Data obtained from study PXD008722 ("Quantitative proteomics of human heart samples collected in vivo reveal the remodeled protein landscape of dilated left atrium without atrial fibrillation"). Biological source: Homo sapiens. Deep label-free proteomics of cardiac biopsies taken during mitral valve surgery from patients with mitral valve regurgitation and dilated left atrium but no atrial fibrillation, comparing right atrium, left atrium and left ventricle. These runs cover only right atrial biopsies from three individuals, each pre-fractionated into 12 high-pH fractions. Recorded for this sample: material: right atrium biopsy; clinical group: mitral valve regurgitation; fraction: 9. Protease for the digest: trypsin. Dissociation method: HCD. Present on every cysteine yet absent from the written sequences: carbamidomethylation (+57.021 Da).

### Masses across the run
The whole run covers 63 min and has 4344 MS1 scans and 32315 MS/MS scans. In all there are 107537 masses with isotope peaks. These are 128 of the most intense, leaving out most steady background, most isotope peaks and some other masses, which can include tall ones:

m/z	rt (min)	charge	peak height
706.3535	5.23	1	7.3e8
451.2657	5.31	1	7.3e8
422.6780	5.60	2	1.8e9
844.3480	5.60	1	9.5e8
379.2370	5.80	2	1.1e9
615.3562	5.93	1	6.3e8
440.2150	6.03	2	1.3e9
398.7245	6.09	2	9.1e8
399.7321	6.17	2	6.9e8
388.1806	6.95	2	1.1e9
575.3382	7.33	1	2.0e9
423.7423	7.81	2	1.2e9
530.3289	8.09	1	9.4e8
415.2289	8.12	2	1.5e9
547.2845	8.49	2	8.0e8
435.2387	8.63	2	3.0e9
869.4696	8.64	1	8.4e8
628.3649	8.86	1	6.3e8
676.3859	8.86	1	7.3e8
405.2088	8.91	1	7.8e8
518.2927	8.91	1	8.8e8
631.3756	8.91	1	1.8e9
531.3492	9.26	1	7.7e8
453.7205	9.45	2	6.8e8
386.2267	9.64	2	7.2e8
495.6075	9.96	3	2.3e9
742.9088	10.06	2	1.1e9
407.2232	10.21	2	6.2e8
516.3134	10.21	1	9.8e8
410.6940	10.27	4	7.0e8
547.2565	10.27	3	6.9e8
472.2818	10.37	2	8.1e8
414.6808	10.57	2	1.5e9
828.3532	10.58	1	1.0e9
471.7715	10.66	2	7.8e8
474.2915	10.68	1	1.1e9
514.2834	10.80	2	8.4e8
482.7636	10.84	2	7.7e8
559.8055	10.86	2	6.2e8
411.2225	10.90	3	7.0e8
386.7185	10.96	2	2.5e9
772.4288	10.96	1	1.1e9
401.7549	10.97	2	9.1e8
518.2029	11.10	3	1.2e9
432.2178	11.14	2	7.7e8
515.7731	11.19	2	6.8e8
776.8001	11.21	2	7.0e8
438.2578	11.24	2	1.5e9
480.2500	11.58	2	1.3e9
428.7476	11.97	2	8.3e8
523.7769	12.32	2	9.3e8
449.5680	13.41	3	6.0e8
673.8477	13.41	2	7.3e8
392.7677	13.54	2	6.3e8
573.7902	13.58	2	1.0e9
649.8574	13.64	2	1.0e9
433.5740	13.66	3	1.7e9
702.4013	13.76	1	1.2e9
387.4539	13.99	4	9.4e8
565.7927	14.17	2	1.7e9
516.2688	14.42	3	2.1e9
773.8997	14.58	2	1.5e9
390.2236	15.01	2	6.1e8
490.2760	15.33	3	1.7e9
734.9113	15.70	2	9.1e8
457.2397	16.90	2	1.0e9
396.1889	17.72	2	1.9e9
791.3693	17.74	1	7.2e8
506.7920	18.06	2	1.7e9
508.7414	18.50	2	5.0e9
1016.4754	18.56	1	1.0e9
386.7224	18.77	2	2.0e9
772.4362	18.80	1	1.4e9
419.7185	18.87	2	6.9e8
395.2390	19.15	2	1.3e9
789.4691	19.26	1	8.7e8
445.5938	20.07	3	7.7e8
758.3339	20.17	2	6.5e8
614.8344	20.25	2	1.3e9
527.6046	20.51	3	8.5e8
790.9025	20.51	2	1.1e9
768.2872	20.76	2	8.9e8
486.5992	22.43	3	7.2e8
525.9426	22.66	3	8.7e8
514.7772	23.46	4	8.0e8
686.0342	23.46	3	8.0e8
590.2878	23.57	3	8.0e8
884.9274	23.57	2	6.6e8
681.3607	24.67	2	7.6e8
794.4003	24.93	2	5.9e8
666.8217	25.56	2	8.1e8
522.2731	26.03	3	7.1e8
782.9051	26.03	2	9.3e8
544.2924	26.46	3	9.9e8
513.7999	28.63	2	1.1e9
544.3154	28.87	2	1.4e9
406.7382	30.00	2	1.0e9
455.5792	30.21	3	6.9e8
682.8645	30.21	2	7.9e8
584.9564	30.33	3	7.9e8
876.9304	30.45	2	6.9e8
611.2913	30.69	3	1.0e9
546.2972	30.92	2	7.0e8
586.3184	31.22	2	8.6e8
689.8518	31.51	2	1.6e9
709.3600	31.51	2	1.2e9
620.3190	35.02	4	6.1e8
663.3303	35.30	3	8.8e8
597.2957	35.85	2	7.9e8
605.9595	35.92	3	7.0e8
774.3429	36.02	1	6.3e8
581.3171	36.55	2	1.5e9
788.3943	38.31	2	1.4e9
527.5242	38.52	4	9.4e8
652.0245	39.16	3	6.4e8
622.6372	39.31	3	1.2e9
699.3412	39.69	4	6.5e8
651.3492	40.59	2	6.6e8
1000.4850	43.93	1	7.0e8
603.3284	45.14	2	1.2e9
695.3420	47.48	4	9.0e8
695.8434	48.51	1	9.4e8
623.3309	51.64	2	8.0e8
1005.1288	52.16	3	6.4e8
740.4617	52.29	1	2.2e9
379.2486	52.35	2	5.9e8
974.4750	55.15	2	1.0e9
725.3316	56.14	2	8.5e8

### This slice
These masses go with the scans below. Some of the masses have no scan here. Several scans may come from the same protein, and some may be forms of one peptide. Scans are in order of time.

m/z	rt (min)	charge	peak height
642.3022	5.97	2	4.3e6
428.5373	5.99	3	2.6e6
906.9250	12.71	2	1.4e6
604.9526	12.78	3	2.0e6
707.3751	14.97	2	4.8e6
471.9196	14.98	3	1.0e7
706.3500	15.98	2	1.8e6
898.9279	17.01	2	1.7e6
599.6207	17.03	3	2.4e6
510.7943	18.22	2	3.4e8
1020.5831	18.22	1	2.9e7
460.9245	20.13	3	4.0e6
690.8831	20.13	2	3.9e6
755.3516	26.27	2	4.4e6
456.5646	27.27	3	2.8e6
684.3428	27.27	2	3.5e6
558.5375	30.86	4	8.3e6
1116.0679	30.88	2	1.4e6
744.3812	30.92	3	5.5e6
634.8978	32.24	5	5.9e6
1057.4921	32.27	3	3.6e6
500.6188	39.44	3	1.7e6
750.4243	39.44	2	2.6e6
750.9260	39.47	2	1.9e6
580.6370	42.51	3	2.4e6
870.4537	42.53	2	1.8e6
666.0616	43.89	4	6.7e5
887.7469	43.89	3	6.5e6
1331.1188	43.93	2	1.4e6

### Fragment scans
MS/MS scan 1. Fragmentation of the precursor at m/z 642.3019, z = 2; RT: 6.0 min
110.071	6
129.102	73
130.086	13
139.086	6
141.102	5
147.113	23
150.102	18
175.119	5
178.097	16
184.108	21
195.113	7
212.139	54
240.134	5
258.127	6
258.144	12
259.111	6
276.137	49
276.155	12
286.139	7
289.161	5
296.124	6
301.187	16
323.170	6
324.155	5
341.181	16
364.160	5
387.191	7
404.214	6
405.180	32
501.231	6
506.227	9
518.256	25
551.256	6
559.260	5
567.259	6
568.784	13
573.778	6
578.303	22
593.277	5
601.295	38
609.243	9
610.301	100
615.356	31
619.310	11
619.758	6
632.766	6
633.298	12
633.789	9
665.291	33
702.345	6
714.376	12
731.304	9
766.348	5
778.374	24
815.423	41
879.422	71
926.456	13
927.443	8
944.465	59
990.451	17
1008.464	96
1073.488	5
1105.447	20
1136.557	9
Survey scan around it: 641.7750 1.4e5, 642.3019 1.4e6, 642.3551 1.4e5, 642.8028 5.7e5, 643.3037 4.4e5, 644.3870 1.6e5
Peptide matches:
1. W[Trp->Kynurenin]VDLTM[Oxidation]DDIR | strong
Fragment matches:
110.071	6	?
129.102	73	?
130.086	13	?
139.086	6	?
141.102	5	?
147.113	23	?
150.102	18	?
175.119	5	y1
178.097	16	?
184.108	21	?
195.113	7	?
212.139	54	?
240.134	5	?
258.127	6	?
258.144	12	?
259.111	6	?
276.137	49	?
276.155	12	?
286.139	7	?
289.161	5	?
296.124	6	?
301.187	16	?
323.170	6	?
324.155	5	?
341.181	16	?
364.160	5	?
387.191	7	?
404.214	6	?
405.180	32	b3
501.231	6	y4-NH3
506.227	9	?
518.256	25	b4
551.256	6	?
559.260	5	?
567.259	6	?
568.784	13	?
573.778	6	?
578.303	22	?
593.277	5	?
601.295	38	b5-H2O
609.243	9	?
610.301	100	precursor-CH4SO++
615.356	31	?
619.310	11	b5
619.758	6	?
632.766	6	?
633.298	12	precursor-H2O++
633.789	9	precursor-NH3++
665.291	33	y5
702.345	6	y6-CH4SO
714.376	12	?
731.304	9	?
766.348	5	b6
778.374	24	?
815.423	41	y7-CH4SO
879.422	71	y7
926.456	13	?
927.443	8	?
944.465	59	?
990.451	17	?
1008.464	96	?
1073.488	5	?
1105.447	20	?
1136.557	9	?

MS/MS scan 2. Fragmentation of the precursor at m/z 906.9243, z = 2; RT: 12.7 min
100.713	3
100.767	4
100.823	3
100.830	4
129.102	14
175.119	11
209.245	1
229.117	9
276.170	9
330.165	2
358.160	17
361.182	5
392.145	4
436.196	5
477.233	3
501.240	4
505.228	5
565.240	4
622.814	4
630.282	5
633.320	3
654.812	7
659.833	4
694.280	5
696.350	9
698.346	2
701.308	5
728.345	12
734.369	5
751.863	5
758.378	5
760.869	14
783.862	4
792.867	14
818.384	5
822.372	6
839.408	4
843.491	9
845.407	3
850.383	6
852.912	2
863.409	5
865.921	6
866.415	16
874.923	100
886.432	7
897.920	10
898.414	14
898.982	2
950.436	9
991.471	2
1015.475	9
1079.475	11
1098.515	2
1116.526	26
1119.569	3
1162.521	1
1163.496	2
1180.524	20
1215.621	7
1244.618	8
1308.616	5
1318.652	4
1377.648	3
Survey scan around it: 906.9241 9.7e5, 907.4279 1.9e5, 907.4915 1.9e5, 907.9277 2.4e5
Peptide matches:
1. IDEFKTEQKEENM[Oxidation]R | very strong
Fragment matches:
100.713	3	?
100.767	4	?
100.823	3	?
100.830	4	?
129.102	14	?
175.119	11	y1
209.245	1	?
229.117	9	b2
276.170	9	?
330.165	2	a3
358.160	17	b3
361.182	5	?
392.145	4	internal-DEF
436.196	5	y3
477.233	3	a4
501.240	4	y4-CH4SO
505.228	5	b4
565.240	4	y4
622.814	4	y10-CH4SO++
630.282	5	y5-CH4SO
633.320	3	b5
654.812	7	y10++
659.833	4	?
694.280	5	y5
696.350	9	y11-CH4SO++
698.346	2	?
701.308	5	?
728.345	12	y11++
734.369	5	b6
751.863	5	?
758.378	5	y6-CH4SO
760.869	14	y12-CH4SO++
783.862	4	y12-H2O++
792.867	14	y12++
818.384	5	y13-CH4SO++
822.372	6	y6
839.408	4	?
843.491	9	?
845.407	3	b7-H2O
850.383	6	y13++
852.912	2	?
863.409	5	b7
865.921	6	?
866.415	16	?
874.923	100	precursor-CH4SO++
886.432	7	y7-CH4SO
897.920	10	precursor-H2O++
898.414	14	precursor-NH3++
898.982	2	?
950.436	9	y7
991.471	2	b8
1015.475	9	y8-CH4SO
1079.475	11	y8
1098.515	2	?
1116.526	26	y9-CH4SO
1119.569	3	b9
1162.521	1	y9-H2O
1163.496	2	y9-NH3
1180.524	20	y9
1215.621	7	?
1244.618	8	y10-CH4SO
1308.616	5	y10
1318.652	4	?
1377.648	3	b11

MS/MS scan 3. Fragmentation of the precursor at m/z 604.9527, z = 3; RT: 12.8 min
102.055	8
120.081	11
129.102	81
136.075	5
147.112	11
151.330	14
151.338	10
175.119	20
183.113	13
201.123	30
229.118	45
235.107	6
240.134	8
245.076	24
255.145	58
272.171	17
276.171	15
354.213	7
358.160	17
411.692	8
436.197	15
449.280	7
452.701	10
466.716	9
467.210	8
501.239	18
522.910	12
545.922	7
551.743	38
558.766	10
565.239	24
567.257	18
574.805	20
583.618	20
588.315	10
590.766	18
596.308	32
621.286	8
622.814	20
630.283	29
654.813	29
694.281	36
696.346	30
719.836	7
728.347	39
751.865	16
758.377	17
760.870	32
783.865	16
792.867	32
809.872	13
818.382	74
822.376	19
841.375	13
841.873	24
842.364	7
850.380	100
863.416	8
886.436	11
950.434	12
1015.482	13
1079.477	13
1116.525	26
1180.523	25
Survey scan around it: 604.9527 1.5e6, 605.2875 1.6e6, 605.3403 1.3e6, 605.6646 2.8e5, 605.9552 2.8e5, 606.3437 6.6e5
Same neutral mass as scan 2, at another charge and at about the same time. Recurring here: that scan's y6, y7, y8, y9, y10++, y11++, y12++ and y13++.
Peptide matches:
1. IDEFKTEQKEENM[Oxidation]R | very strong
Fragment matches:
102.055	8	E immonium
120.081	11	F immonium
129.102	81	?
136.075	5	?
147.112	11	?
151.330	14	?
151.338	10	?
175.119	20	y1
183.113	13	?
201.123	30	a2
229.118	45	b2
235.107	6	?
240.134	8	?
245.076	24	internal-DE
255.145	58	?
272.171	17	?
276.171	15	internal-FK
354.213	7	?
358.160	17	b3
411.692	8	y6++
436.197	15	y3
449.280	7	?
452.701	10	?
466.716	9	y7-H2O++
467.210	8	y7-NH3++
501.239	18	y4-CH4SO
522.910	12	?
545.922	7	?
551.743	38	?
558.766	10	y9-CH4SO++
565.239	24	y4
567.257	18	y13+++
574.805	20	?
583.618	20	precursor-CH4SO+++
588.315	10	?
590.766	18	y9++
596.308	32	?
621.286	8	?
622.814	20	y10-CH4SO++
630.283	29	y5-CH4SO
654.813	29	y10++
694.281	36	y5
696.346	30	y11-CH4SO++
719.836	7	y11-NH3++
728.347	39	y11++
751.865	16	?
758.377	17	y6-CH4SO
760.870	32	y12-CH4SO++
783.865	16	y12-H2O++
792.867	32	y12++
809.872	13	?
818.382	74	y13-CH4SO++
822.376	19	y6
841.375	13	y13-H2O++
841.873	24	y13-NH3++
842.364	7	?
850.380	100	y13++
863.416	8	b7
886.436	11	y7-CH4SO
950.434	12	y7
1015.482	13	y8-CH4SO
1079.477	13	y8
1116.525	26	y9-CH4SO
1180.523	25	y9

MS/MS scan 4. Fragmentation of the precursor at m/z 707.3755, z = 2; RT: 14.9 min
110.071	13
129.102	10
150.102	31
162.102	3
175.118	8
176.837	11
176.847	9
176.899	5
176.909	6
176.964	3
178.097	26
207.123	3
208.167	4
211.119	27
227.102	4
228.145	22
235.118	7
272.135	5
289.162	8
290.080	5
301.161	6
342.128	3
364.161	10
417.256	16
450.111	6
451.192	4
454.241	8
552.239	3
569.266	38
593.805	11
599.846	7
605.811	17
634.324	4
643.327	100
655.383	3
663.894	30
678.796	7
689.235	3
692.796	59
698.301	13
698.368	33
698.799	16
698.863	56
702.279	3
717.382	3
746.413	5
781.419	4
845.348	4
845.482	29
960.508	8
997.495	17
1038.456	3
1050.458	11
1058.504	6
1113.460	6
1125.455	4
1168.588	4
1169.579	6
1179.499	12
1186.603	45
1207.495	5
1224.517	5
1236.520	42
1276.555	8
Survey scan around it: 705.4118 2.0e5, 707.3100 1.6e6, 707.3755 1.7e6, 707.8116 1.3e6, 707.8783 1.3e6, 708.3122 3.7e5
Peptide matches:
1. ARPEDVISEGRGK | very strong
Fragment matches:
110.071	13	?
129.102	10	y1-H2O
150.102	31	?
162.102	3	?
175.118	8	?
176.837	11	?
176.847	9	?
176.899	5	?
176.909	6	?
176.964	3	?
178.097	26	?
207.123	3	?
208.167	4	?
211.119	27	b2-NH3
227.102	4	?
228.145	22	b2
235.118	7	?
272.135	5	?
289.162	8	?
290.080	5	?
301.161	6	?
342.128	3	internal-PED
364.161	10	?
417.256	16	y4
450.111	6	?
451.192	4	?
454.241	8	b4
552.239	3	b5-NH3
569.266	38	b5
593.805	11	y11++
599.846	7	?
605.811	17	b11++
634.324	4	b12++
643.327	100	?
655.383	3	?
663.894	30	?
678.796	7	?
689.235	3	?
692.796	59	?
698.301	13	?
698.368	33	precursor-H2O++
698.799	16	?
698.863	56	precursor-NH3++
702.279	3	?
717.382	3	?
746.413	5	y7
781.419	4	b7
845.348	4	?
845.482	29	y8
960.508	8	y9
997.495	17	b9
1038.456	3	?
1050.458	11	?
1058.504	6	?
1113.460	6	?
1125.455	4	?
1168.588	4	y11-H2O
1169.579	6	y11-NH3
1179.499	12	?
1186.603	45	y11
1207.495	5	?
1224.517	5	?
1236.520	42	?
1276.555	8	?

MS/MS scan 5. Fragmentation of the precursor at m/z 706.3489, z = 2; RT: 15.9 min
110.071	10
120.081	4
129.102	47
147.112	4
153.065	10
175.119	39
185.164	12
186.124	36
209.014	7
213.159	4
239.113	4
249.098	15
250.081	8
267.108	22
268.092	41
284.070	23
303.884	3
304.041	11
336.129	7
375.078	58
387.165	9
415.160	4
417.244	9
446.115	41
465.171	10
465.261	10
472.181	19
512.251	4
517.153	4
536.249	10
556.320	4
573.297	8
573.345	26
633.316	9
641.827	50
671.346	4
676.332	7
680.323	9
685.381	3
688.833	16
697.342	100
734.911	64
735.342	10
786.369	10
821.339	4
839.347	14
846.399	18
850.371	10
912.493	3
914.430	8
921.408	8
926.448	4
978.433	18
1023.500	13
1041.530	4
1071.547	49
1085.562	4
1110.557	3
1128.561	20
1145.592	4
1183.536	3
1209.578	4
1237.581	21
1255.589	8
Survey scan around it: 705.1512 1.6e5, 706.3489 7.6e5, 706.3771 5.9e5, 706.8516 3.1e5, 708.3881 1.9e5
Peptide matches:
1. EHSELQDRLER | very strong
Fragment matches:
110.071	10	H immonium
120.081	4	?
129.102	47	?
147.112	4	?
153.065	10	?
175.119	39	y1
185.164	12	?
186.124	36	?
209.014	7	?
213.159	4	?
239.113	4	a2
249.098	15	b2-H2O
250.081	8	?
267.108	22	b2
268.092	41	?
284.070	23	?
303.884	3	?
304.041	11	?
336.129	7	b3-H2O
375.078	58	?
387.165	9	?
415.160	4	?
417.244	9	y3
446.115	41	?
465.171	10	b4-H2O
465.261	10	y7++
472.181	19	?
512.251	4	?
517.153	4	?
536.249	10	?
556.320	4	y4-NH3
573.297	8	y9++
573.345	26	y4
633.316	9	y10-NH3++
641.827	50	y10++
671.346	4	y5-NH3
676.332	7	?
680.323	9	?
685.381	3	?
688.833	16	?
697.342	100	precursor-H2O++
734.911	64	?
735.342	10	?
786.369	10	?
821.339	4	b7-H2O
839.347	14	b7
846.399	18	?
850.371	10	?
912.493	3	y7-NH3
914.430	8	?
921.408	8	?
926.448	4	?
978.433	18	b8-NH3
1023.500	13	?
1041.530	4	y8-NH3
1071.547	49	?
1085.562	4	?
1110.557	3	?
1128.561	20	y9-NH3
1145.592	4	y9
1183.536	3	?
1209.578	4	a10
1237.581	21	b10
1255.589	8	?

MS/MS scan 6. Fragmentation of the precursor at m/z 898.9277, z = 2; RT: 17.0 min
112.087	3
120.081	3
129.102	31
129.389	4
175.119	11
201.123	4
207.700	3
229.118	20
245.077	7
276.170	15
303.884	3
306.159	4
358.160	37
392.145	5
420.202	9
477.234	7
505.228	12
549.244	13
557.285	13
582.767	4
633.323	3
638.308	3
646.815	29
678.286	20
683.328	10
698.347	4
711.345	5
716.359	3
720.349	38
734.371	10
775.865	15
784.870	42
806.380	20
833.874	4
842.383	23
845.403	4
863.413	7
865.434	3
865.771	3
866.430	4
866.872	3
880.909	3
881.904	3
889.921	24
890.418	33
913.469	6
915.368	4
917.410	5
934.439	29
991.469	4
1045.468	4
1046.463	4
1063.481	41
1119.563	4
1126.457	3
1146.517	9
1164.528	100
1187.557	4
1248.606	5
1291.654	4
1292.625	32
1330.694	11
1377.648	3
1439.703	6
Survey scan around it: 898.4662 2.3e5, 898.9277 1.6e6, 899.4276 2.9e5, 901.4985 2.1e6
Compared with scan 2, the neutral mass is about 15.99 Da lighter. The peaks in common include scan 2's b4, b5, b6, b7, b8, b9, b11 and y1. Shifted by that mass: that scan's y3 to 420.202, y4 to 549.244, y5 to 678.286, y6 to 806.380, y7 to 934.439.
Peptide matches:
1. IDEFKTEQKEENMR | very strong
Fragment matches:
112.087	3	R-NH3 immonium
120.081	3	F immonium
129.102	31	?
129.389	4	?
175.119	11	y1
201.123	4	a2
207.700	3	?
229.118	20	b2
245.077	7	internal-DE
276.170	15	internal-FK
303.884	3	?
306.159	4	y2
358.160	37	b3
392.145	5	internal-DEF
420.202	9	y3
477.234	7	a4
505.228	12	b4
549.244	13	y4
557.285	13	?
582.767	4	y9++
633.323	3	b5
638.308	3	y10-NH3++
646.815	29	y10++
678.286	20	y5
683.328	10	?
698.347	4	?
711.345	5	y11-H2O++
716.359	3	b6-H2O
720.349	38	y11++
734.371	10	b6
775.865	15	y12-H2O++
784.870	42	y12++
806.380	20	y6
833.874	4	y13-NH3++
842.383	23	y13++
845.403	4	b7-H2O
863.413	7	b7
865.434	3	?
865.771	3	?
866.430	4	?
866.872	3	?
880.909	3	?
881.904	3	?
889.921	24	precursor-H2O++
890.418	33	precursor-NH3++
913.469	6	?
915.368	4	?
917.410	5	y7-NH3
934.439	29	y7
991.469	4	b8
1045.468	4	y8-H2O
1046.463	4	y8-NH3
1063.481	41	y8
1119.563	4	b9
1126.457	3	?
1146.517	9	y9-H2O
1164.528	100	y9
1187.557	4	?
1248.606	5	b10
1291.654	4	?
1292.625	32	y10
1330.694	11	?
1377.648	3	b11
1439.703	6	y11

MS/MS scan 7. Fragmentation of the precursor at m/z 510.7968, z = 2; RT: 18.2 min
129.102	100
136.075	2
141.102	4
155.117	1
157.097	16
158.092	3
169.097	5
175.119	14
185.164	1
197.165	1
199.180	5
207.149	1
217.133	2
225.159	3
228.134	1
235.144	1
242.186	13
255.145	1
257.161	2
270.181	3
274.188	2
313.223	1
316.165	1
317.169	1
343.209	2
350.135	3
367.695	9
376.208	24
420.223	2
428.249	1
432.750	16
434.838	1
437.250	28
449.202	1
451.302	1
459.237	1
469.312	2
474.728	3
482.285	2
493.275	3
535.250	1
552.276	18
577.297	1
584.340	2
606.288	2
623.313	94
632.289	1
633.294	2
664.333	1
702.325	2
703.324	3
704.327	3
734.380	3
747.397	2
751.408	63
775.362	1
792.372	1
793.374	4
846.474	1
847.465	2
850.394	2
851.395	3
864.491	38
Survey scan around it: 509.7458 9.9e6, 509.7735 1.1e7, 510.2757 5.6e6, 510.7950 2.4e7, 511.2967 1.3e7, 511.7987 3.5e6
Peptide matches:
1. GVLKADYVR | very strong
Fragment matches:
129.102	100	a2
136.075	2	Y immonium
141.102	4	?
155.117	1	?
157.097	16	b2
158.092	3	y1-NH3
169.097	5	?
175.119	14	y1
185.164	1	?
197.165	1	?
199.180	5	?
207.149	1	?
217.133	2	?
225.159	3	?
228.134	1	?
235.144	1	?
242.186	13	a3
255.145	1	?
257.161	2	y2-NH3
270.181	3	b3
274.188	2	y2
313.223	1	internal-LKA
316.165	1	?
317.169	1	?
343.209	2	?
350.135	3	internal-ADY
367.695	9	y6-NH3++
376.208	24	y6++
420.223	2	y3-NH3
428.249	1	internal-LKAD
432.750	16	y7++
434.838	1	?
437.250	28	y3
449.202	1	internal-ADYV
451.302	1	b5-H2O
459.237	1	?
469.312	2	b5
474.728	3	?
482.285	2	y8++
493.275	3	?
535.250	1	y4-NH3
552.276	18	y4
577.297	1	?
584.340	2	b6
606.288	2	y5-NH3
623.313	94	y5
632.289	1	?
633.294	2	?
664.333	1	?
702.325	2	?
703.324	3	?
704.327	3	?
734.380	3	y6-NH3
747.397	2	b7
751.408	63	y6
775.362	1	?
792.372	1	?
793.374	4	?
846.474	1	b8
847.465	2	y7-NH3
850.394	2	?
851.395	3	?
864.491	38	y7

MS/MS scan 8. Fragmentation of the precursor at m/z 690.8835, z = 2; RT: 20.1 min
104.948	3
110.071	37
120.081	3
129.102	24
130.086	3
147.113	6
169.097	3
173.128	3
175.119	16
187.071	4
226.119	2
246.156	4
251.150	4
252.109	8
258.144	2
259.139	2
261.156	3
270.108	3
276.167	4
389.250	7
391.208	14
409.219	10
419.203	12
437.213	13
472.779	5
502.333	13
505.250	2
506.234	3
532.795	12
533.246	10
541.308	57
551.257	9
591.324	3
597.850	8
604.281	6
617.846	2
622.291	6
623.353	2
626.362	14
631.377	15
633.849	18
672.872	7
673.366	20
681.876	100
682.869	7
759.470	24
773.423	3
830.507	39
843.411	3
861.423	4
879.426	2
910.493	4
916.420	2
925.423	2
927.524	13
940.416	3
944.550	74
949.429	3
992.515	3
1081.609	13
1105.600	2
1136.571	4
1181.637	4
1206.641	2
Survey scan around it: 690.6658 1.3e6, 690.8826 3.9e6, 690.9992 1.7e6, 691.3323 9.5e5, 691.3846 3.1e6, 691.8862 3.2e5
Peptide matches:
1. EGLHNAKEILTR | very strong
Fragment matches:
104.948	3	?
110.071	37	H immonium
120.081	3	?
129.102	24	?
130.086	3	?
147.113	6	?
169.097	3	?
173.128	3	?
175.119	16	y1
187.071	4	b2
226.119	2	?
246.156	4	?
251.150	4	internal-LH
252.109	8	internal-HN
258.144	2	internal-KE
259.139	2	y2-NH3
261.156	3	?
270.108	3	?
276.167	4	y2
389.250	7	y3
391.208	14	?
409.219	10	a4
419.203	12	b4-H2O
437.213	13	b4
472.779	5	y8++
502.333	13	y4
505.250	2	?
506.234	3	?
532.795	12	y9-NH3++
533.246	10	b5-H2O
541.308	57	y9++
551.257	9	b5
591.324	3	?
597.850	8	y10++
604.281	6	b6-H2O
617.846	2	y11-NH3++
622.291	6	b6
623.353	2	?
626.362	14	y11++
631.377	15	y5
633.849	18	?
672.872	7	?
673.366	20	?
681.876	100	precursor-H2O++
682.869	7	?
759.470	24	y6
773.423	3	?
830.507	39	y7
843.411	3	?
861.423	4	b8-H2O
879.426	2	b8
910.493	4	?
916.420	2	?
925.423	2	?
927.524	13	y8-NH3
940.416	3	?
944.550	74	y8
949.429	3	?
992.515	3	b9
1081.609	13	y9
1105.600	2	b10
1136.571	4	?
1181.637	4	?
1206.641	2	b11

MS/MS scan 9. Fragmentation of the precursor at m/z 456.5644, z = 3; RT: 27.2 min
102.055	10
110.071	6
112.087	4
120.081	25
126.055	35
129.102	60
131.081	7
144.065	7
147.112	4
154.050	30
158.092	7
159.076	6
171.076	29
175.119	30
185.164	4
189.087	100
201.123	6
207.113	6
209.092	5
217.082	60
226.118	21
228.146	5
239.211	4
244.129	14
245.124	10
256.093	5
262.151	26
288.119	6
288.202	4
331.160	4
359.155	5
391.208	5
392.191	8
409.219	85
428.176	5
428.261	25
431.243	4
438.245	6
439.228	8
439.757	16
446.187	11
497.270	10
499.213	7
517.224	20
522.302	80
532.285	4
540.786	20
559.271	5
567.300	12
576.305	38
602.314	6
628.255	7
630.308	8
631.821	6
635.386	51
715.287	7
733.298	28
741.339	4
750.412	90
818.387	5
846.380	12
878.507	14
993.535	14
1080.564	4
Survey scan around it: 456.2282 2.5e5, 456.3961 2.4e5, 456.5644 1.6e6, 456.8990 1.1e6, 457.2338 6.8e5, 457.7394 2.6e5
Peptide matches:
1. SEASDKDILFSR | very strong
Fragment matches:
102.055	10	E immonium
110.071	6	?
112.087	4	R-NH3 immonium
120.081	25	F immonium
126.055	35	?
129.102	60	?
131.081	7	internal-AS-CO
144.065	7	?
147.112	4	?
154.050	30	?
158.092	7	y1-NH3
159.076	6	internal-AS
171.076	29	?
175.119	30	y1
185.164	4	?
189.087	100	a2
201.123	6	?
207.113	6	?
209.092	5	?
217.082	60	b2
226.118	21	?
228.146	5	?
239.211	4	?
244.129	14	internal-DK
245.124	10	y2-NH3
256.093	5	?
262.151	26	y2
288.119	6	b3
288.202	4	?
331.160	4	internal-SDK
359.155	5	internal-DKD
391.208	5	y3-H2O
392.191	8	y3-NH3
409.219	85	y3
428.176	5	?
428.261	25	?
431.243	4	y7-NH3++
438.245	6	?
439.228	8	?
439.757	16	y7++
446.187	11	internal-SDKD
497.270	10	y8++
499.213	7	?
517.224	20	?
522.302	80	y4
532.285	4	?
540.786	20	y9++
559.271	5	?
567.300	12	y10-H2O++
576.305	38	y10++
602.314	6	?
628.255	7	?
630.308	8	?
631.821	6	y11-H2O++
635.386	51	y5
715.287	7	b7-H2O
733.298	28	b7
741.339	4	?
750.412	90	y6
818.387	5	a8
846.380	12	b8
878.507	14	y7
993.535	14	y8
1080.564	4	y9

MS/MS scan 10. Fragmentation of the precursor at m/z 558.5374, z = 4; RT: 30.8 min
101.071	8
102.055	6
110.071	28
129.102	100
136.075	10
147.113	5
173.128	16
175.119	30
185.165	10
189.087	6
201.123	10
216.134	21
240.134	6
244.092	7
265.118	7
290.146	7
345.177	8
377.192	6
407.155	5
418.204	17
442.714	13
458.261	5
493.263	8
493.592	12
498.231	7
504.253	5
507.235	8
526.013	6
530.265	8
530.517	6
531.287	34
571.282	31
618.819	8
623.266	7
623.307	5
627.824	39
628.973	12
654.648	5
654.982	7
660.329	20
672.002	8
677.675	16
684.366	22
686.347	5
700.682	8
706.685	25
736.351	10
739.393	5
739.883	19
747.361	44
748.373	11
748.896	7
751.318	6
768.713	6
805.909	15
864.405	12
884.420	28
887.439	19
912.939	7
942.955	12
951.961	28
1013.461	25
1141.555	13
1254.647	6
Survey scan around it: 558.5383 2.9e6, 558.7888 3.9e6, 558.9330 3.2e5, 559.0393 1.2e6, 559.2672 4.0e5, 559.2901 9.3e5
Peptide matches:
1. LSKEYDQLLKEHSELQDR | very strong
Fragment matches:
101.071	8	Q immonium
102.055	6	E immonium
110.071	28	H immonium
129.102	100	?
136.075	10	Y immonium
147.113	5	?
173.128	16	a2
175.119	30	y1
185.165	10	?
189.087	6	?
201.123	10	b2
216.134	21	internal-SK
240.134	6	?
244.092	7	internal-DQ
265.118	7	?
290.146	7	y2
345.177	8	internal-SKE
377.192	6	?
407.155	5	internal-YDQ
418.204	17	y3
442.714	13	y7++
458.261	5	b4
493.263	8	?
493.592	12	?
498.231	7	y8-H2O++
504.253	5	?
507.235	8	y8++
526.013	6	?
530.265	8	y17++++
530.517	6	y17++++ iso1
531.287	34	y4
571.282	31	y9++
618.819	8	y10-H2O++
623.266	7	?
623.307	5	?
627.824	39	y10++
628.973	12	?
654.648	5	?
654.982	7	?
660.329	20	y5
672.002	8	?
677.675	16	y16+++
684.366	22	y11++
686.347	5	b17+++
700.682	8	?
706.685	25	y17+++
736.351	10	b6
739.393	5	y12-H2O++
739.883	19	y12-NH3++
747.361	44	y6
748.373	11	?
748.896	7	?
751.318	6	?
768.713	6	?
805.909	15	y13++
864.405	12	b7
884.420	28	y7
887.439	19	y14++
912.939	7	?
942.955	12	y15-H2O++
951.961	28	y15++
1013.461	25	y8
1141.555	13	y9
1254.647	6	y10

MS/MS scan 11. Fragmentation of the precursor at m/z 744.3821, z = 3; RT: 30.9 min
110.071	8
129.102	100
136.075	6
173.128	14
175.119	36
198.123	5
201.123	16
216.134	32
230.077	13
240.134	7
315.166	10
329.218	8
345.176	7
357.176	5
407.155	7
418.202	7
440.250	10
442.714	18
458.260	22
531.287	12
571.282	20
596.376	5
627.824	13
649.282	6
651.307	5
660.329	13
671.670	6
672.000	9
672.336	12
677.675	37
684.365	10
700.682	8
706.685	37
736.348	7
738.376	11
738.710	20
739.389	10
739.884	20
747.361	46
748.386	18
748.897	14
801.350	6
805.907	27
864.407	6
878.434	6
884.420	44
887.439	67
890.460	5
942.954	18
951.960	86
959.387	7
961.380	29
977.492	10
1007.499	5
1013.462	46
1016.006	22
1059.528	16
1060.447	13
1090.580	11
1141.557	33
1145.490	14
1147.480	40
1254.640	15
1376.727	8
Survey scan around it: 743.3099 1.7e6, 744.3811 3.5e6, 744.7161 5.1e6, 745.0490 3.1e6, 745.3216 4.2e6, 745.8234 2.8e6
Same neutral mass as scan 10, in a different charge state and at about the same time. Recurring here: that scan's y10, y10++, y11++, y13++, y14++, y15++, y16+++ and y17+++.
Peptide matches:
1. LSKEYDQLLKEHSELQDR | very strong
Fragment matches:
110.071	8	H immonium
129.102	100	?
136.075	6	Y immonium
173.128	14	a2
175.119	36	y1
198.123	5	internal-SK-H2O
201.123	16	b2
216.134	32	internal-SK
230.077	13	?
240.134	7	?
315.166	10	?
329.218	8	b3
345.176	7	internal-SKE
357.176	5	internal-DQL
407.155	7	internal-YDQ
418.202	7	y3
440.250	10	b4-H2O
442.714	18	y7++
458.260	22	b4
531.287	12	y4
571.282	20	y9++
596.376	5	?
627.824	13	y10++
649.282	6	?
651.307	5	?
660.329	13	y5
671.670	6	?
672.000	9	?
672.336	12	?
677.675	37	y16+++
684.365	10	y11++
700.682	8	?
706.685	37	y17+++
736.348	7	b6
738.376	11	precursor-H2O+++
738.710	20	precursor-NH3+++
739.389	10	y12-H2O++
739.884	20	y12-NH3++
747.361	46	y6
748.386	18	?
748.897	14	?
801.350	6	?
805.907	27	y13++
864.407	6	b7
878.434	6	y14-H2O++
884.420	44	y7
887.439	67	y14++
890.460	5	?
942.954	18	y15-H2O++
951.960	86	y15++
959.387	7	?
961.380	29	?
977.492	10	b8
1007.499	5	y16-NH3++
1013.462	46	y8
1016.006	22	y16++
1059.528	16	y17++
1060.447	13	?
1090.580	11	b9
1141.557	33	y9
1145.490	14	?
1147.480	40	?
1254.640	15	y10
1376.727	8	?

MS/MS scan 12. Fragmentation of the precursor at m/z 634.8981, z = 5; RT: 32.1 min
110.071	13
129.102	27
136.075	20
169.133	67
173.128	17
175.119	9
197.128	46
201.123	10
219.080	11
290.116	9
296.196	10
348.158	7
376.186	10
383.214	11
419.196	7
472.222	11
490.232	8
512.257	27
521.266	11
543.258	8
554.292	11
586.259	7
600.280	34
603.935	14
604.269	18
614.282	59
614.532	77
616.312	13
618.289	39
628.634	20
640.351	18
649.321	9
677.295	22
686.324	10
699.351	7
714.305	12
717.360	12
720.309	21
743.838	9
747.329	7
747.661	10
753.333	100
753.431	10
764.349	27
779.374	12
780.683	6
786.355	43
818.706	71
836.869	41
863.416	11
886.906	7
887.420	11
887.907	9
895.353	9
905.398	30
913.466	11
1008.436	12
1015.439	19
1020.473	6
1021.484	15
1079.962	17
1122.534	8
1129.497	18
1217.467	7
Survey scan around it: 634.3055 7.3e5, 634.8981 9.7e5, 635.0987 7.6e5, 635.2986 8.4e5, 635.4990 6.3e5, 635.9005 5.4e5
Peptide matches:
1. SIM[Oxidation]AAAGVPVVEGYHGEDQSDQCLKEHAR | very strong
Fragment matches:
110.071	13	H immonium
129.102	27	?
136.075	20	Y immonium
169.133	67	internal-VP-CO
173.128	17	a2
175.119	9	y1
197.128	46	internal-VP
201.123	10	b2
219.080	11	internal-M[Oxidation]A
290.116	9	internal-M[Oxidation]AA
296.196	10	internal-VPV
348.158	7	b3
376.186	10	?
383.214	11	y3
419.196	7	b4
472.222	11	b5-H2O
490.232	8	b5
512.257	27	y4
521.266	11	y8++
543.258	8	b6-H2O
554.292	11	b7-CH4SO
586.259	7	?
600.280	34	b7-H2O
603.935	14	y15+++
604.269	18	y15+++ iso1
614.282	59	?
614.532	77	?
616.312	13	?
618.289	39	b7
628.634	20	?
640.351	18	y5
649.321	9	?
677.295	22	y17+++
686.324	10	y11++
699.351	7	b8-H2O
714.305	12	?
717.360	12	b8
720.309	21	y18+++
743.838	9	y12++
747.329	7	?
747.661	10	?
753.333	100	y19+++
753.431	10	y6
764.349	27	?
779.374	12	?
780.683	6	?
786.355	43	y20+++
818.706	71	y21+++
836.869	41	y14++
863.416	11	?
886.906	7	?
887.420	11	?
887.907	9	?
895.353	9	?
905.398	30	y15++
913.466	11	?
1008.436	12	?
1015.439	19	y17++
1020.473	6	?
1021.484	15	?
1079.962	17	y18++
1122.534	8	?
1129.497	18	b22++
1217.467	7	?
Another precursor seems to contribute: KGADIMYTGTVDCWRK (3+), giving 616.312 is b6, 649.321 is y4, 764.349 is y5, 779.374 is b7, 863.416 is y6, 1021.484 is y8, 1122.534 is y9

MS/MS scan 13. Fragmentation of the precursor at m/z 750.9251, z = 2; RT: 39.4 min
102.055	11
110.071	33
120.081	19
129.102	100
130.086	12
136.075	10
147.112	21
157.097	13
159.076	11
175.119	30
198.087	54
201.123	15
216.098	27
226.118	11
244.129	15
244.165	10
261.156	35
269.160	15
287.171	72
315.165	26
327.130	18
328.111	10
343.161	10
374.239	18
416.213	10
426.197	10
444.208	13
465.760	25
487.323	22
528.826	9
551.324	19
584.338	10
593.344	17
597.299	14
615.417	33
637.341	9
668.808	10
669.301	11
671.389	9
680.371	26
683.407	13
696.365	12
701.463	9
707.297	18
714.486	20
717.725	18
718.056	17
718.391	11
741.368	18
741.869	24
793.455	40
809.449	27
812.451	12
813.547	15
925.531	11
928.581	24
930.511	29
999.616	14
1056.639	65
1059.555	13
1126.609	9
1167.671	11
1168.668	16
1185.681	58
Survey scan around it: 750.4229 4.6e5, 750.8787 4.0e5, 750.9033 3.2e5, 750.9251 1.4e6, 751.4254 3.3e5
Peptide matches:
1. ASGVEGADVVKLLNK picked at isotope +1 | very strong
Fragment matches:
102.055	11	E immonium
110.071	33	?
120.081	19	?
129.102	100	y1-H2O
130.086	12	y1-NH3
136.075	10	?
147.112	21	y1
157.097	13	internal-GV
159.076	11	b2
175.119	30	?
198.087	54	b3-H2O
201.123	15	?
216.098	27	b3
226.118	11	?
244.129	15	y2-NH3
244.165	10	?
261.156	35	y2
269.160	15	?
287.171	72	a4
315.165	26	b4
327.130	18	?
328.111	10	?
343.161	10	internal-GVEG
374.239	18	y3
416.213	10	a5
426.197	10	b5-H2O
444.208	13	b5
465.760	25	?
487.323	22	y4
528.826	9	y10++
551.324	19	?
584.338	10	y11-H2O++
593.344	17	y11++
597.299	14	?
615.417	33	y5
637.341	9	?
668.808	10	?
669.301	11	?
671.389	9	y13++
680.371	26	?
683.407	13	?
696.365	12	?
701.463	9	?
707.297	18	?
714.486	20	y6
717.725	18	?
718.056	17	?
718.391	11	?
741.368	18	?
741.869	24	?
793.455	40	?
809.449	27	?
812.451	12	?
813.547	15	y7
925.531	11	?
928.581	24	y8
930.511	29	?
999.616	14	y9
1056.639	65	y10
1059.555	13	?
1126.609	9	b12
1167.671	11	y11-H2O
1168.668	16	y11-H2O iso1
1185.681	58	y11

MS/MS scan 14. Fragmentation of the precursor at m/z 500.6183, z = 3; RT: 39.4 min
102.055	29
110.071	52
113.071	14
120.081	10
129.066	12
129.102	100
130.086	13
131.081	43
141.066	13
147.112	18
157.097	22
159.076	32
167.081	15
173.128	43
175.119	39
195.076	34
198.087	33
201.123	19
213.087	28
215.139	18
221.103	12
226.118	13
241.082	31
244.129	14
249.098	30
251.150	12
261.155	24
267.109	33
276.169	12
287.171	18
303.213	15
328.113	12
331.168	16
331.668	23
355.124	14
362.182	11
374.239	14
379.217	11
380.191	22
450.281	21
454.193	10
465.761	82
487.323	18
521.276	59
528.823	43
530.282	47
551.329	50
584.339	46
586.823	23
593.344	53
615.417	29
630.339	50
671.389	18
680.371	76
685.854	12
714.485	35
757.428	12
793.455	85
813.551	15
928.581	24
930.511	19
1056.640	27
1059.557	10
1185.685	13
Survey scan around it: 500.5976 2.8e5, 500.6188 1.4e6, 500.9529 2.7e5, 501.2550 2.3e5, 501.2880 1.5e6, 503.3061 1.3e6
Peptide matches:
1. ASGVEGADVVKLLNK | very strong
Fragment matches:
102.055	29	E immonium
110.071	52	?
113.071	14	?
120.081	10	?
129.066	12	?
129.102	100	y1-H2O
130.086	13	y1-NH3
131.081	43	y2++
141.066	13	b2-H2O
147.112	18	y1
157.097	22	?
159.076	32	b2
167.081	15	?
173.128	43	?
175.119	39	?
195.076	34	?
198.087	33	b3-H2O
201.123	19	?
213.087	28	?
215.139	18	?
221.103	12	?
226.118	13	?
241.082	31	?
244.129	14	y2-NH3
249.098	30	?
251.150	12	?
261.155	24	y2
267.109	33	?
276.169	12	?
287.171	18	?
303.213	15	?
328.113	12	?
331.168	16	?
331.668	23	?
355.124	14	?
362.182	11	?
374.239	14	y3
379.217	11	?
380.191	22	?
450.281	21	?
454.193	10	?
465.761	82	?
487.323	18	y4
521.276	59	?
528.823	43	y10++
530.282	47	?
551.329	50	?
584.339	46	y11-H2O++
586.823	23	?
593.344	53	y11++
615.417	29	y5
630.339	50	?
671.389	18	y13++
680.371	76	?
685.854	12	?
714.485	35	y6
757.428	12	?
793.455	85	?
813.551	15	y7
928.581	24	y8
930.511	19	?
1056.640	27	y10
1059.557	10	?
1185.685	13	y11

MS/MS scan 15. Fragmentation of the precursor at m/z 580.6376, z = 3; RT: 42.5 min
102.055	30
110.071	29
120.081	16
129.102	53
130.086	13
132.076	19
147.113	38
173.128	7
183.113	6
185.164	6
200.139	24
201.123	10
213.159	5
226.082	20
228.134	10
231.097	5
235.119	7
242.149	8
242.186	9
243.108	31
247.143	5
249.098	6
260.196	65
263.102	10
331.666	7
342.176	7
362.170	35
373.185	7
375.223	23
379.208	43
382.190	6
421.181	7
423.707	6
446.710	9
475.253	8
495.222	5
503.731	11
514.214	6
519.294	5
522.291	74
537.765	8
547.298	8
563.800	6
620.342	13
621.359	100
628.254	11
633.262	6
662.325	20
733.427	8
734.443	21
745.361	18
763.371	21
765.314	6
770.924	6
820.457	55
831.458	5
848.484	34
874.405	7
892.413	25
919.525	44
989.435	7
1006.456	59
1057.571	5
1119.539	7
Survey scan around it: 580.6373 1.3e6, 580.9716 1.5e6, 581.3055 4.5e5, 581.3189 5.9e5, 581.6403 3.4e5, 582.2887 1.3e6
Peptide matches:
1. IQHPADTENIVFDLK | very strong
Fragment matches:
102.055	30	E immonium
110.071	29	H immonium
120.081	16	F immonium
129.102	53	y1-H2O
130.086	13	y1-NH3
132.076	19	?
147.113	38	y1
173.128	7	?
183.113	6	?
185.164	6	internal-IV-CO
200.139	24	internal-NI-CO
201.123	10	?
213.159	5	internal-IV
226.082	20	?
228.134	10	internal-NI
231.097	5	internal-TE
235.119	7	internal-HP
242.149	8	b2
242.186	9	y2-H2O
243.108	31	?
247.143	5	internal-VF
249.098	6	?
260.196	65	y2
263.102	10	internal-FD
331.666	7	b6++
342.176	7	?
362.170	35	internal-VFD
373.185	7	b7-H2O++
375.223	23	y3
379.208	43	b3
382.190	6	b7++
421.181	7	internal-HPAD
423.707	6	?
446.710	9	b8++
475.253	8	internal-IVFD
495.222	5	b9-NH3++
503.731	11	b9++
514.214	6	internal-PADTE
519.294	5	?
522.291	74	y4
537.765	8	?
547.298	8	b5
563.800	6	?
620.342	13	?
621.359	100	y5
628.254	11	internal-PADTEN
633.262	6	?
662.325	20	b6
733.427	8	?
734.443	21	y6
745.361	18	b7-H2O
763.371	21	b7
765.314	6	?
770.924	6	?
820.457	55	?
831.458	5	y7-NH3
848.484	34	y7
874.405	7	b8-H2O
892.413	25	b8
919.525	44	?
989.435	7	b9-NH3
1006.456	59	b9
1057.571	5	?
1119.539	7	b10

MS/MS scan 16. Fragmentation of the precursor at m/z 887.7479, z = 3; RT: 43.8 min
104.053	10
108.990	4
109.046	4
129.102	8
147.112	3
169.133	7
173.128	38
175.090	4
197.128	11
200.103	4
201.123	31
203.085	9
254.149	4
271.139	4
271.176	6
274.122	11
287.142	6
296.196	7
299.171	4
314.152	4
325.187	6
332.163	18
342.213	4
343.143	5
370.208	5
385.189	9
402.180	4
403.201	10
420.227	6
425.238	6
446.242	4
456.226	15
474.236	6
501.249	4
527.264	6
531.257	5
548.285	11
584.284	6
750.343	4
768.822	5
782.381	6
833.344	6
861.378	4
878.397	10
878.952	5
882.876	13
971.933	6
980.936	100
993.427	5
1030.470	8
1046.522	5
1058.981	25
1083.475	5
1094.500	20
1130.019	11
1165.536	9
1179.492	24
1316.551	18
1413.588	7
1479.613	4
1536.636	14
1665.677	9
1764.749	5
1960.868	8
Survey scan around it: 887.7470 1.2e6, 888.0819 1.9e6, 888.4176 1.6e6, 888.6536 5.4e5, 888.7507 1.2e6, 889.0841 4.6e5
Peptide matches:
1. SIMAAAGVPVVEGYHGEDQSDQCLK | very strong
Fragment matches:
104.053	10	M immonium
108.990	4	?
109.046	4	?
129.102	8	y1-H2O
147.112	3	y1
169.133	7	internal-VP-CO
173.128	38	a2
175.090	4	internal-MA-CO
197.128	11	internal-VP
200.103	4	internal-AAG
201.123	31	b2
203.085	9	internal-MA
254.149	4	internal-GVP
271.139	4	internal-AAAG
271.176	6	?
274.122	11	internal-CL
287.142	6	?
296.196	7	internal-VPV
299.171	4	internal-AAGV
314.152	4	b3-H2O
325.187	6	internal-AGVP
332.163	18	b3
342.213	4	?
343.143	5	?
370.208	5	?
385.189	9	b4-H2O
402.180	4	internal-QCL
403.201	10	b4
420.227	6	y3
425.238	6	internal-PVVE
446.242	4	a5
456.226	15	b5-H2O
474.236	6	b5
501.249	4	?
527.264	6	b6-H2O
531.257	5	y4-NH3
548.285	11	y4
584.284	6	b7-H2O
750.343	4	y6
768.822	5	y13++
782.381	6	?
833.344	6	y14++
861.378	4	y7-NH3
878.397	10	y7
878.952	5	?
882.876	13	y15++
971.933	6	y17-H2O++
980.936	100	y17++
993.427	5	y8
1030.470	8	y18++
1046.522	5	?
1058.981	25	y19++
1083.475	5	?
1094.500	20	y20++
1130.019	11	y21++
1165.536	9	y22++
1179.492	24	y10
1316.551	18	y11
1413.588	7	?
1479.613	4	y12
1536.636	14	y13
1665.677	9	y14
1764.749	5	y15
1960.868	8	y17

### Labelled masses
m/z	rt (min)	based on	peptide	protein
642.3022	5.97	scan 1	W[Trp->Kynurenin]VDLTM[Oxidation]DDIR	PITPNA
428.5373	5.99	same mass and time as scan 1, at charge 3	W[Trp->Kynurenin]VDLTM[Oxidation]DDIR	PITPNA
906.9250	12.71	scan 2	IDEFKTEQKEENM[Oxidation]R	TTN
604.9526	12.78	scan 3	IDEFKTEQKEENM[Oxidation]R	TTN
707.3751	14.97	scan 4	ARPEDVISEGRGK	MPST
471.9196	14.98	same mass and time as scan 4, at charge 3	ARPEDVISEGRGK	MPST
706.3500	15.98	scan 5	EHSELQDRLER	BCAP29
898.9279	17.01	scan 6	IDEFKTEQKEENMR	TTN
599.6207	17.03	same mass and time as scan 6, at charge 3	IDEFKTEQKEENMR	TTN
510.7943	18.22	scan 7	GVLKADYVR	MYL2
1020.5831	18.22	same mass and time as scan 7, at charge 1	GVLKADYVR	MYL2
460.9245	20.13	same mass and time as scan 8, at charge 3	EGLHNAKEILTR	HK1
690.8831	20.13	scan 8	EGLHNAKEILTR	HK1
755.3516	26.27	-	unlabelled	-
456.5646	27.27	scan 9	SEASDKDILFSR	TTN
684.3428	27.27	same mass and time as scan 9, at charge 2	SEASDKDILFSR	TTN
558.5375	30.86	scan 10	LSKEYDQLLKEHSELQDR	BCAP29
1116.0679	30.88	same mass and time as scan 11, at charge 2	LSKEYDQLLKEHSELQDR	BCAP29
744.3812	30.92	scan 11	LSKEYDQLLKEHSELQDR	BCAP29
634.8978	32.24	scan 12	SIM[Oxidation]AAAGVPVVEGYHGEDQSDQCLKEHAR	MCCC1
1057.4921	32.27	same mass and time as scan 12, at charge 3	SIM[Oxidation]AAAGVPVVEGYHGEDQSDQCLKEHAR	MCCC1
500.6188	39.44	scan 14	ASGVEGADVVKLLNK	HK1
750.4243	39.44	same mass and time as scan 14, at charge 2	ASGVEGADVVKLLNK	HK1
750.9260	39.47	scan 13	ASGVEGADVVKLLNK picked at isotope +1	HK1
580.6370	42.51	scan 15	IQHPADTENIVFDLK	TTN
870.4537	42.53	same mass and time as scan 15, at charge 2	IQHPADTENIVFDLK	TTN
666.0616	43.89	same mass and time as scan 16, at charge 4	SIMAAAGVPVVEGYHGEDQSDQCLK	MCCC1
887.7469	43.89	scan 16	SIMAAAGVPVVEGYHGEDQSDQCLK	MCCC1
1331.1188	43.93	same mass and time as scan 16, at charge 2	SIMAAAGVPVVEGYHGEDQSDQCLK	MCCC1

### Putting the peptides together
- Scans 2, 3, 6, 9 and 15: 3 peptides of Isoform 6 of Titin (TTN, Q8WZ42-6). These scans cover residues 3734-3745, 3916-3929 and 4605-4619 of its 5604 residues.
- Scans 5, 10 and 11: 2 peptides of B-cell receptor-associated protein 29 (BCAP29, Q9UHQ4). These scans cover residues 215-235 of its 241 residues.
- Scans 8, 13 and 14: 2 peptides of Hexokinase-1 (HK1, P19367). These scans cover residues 177-191 and 347-358 of its 917 residues.
- Scans 12 and 16: 2 peptides of Methylcrotonoyl-CoA carboxylase subunit alpha, mitochondrial (MCCC1, Q96RQ3). These scans cover residues 168-196 of its 725 residues.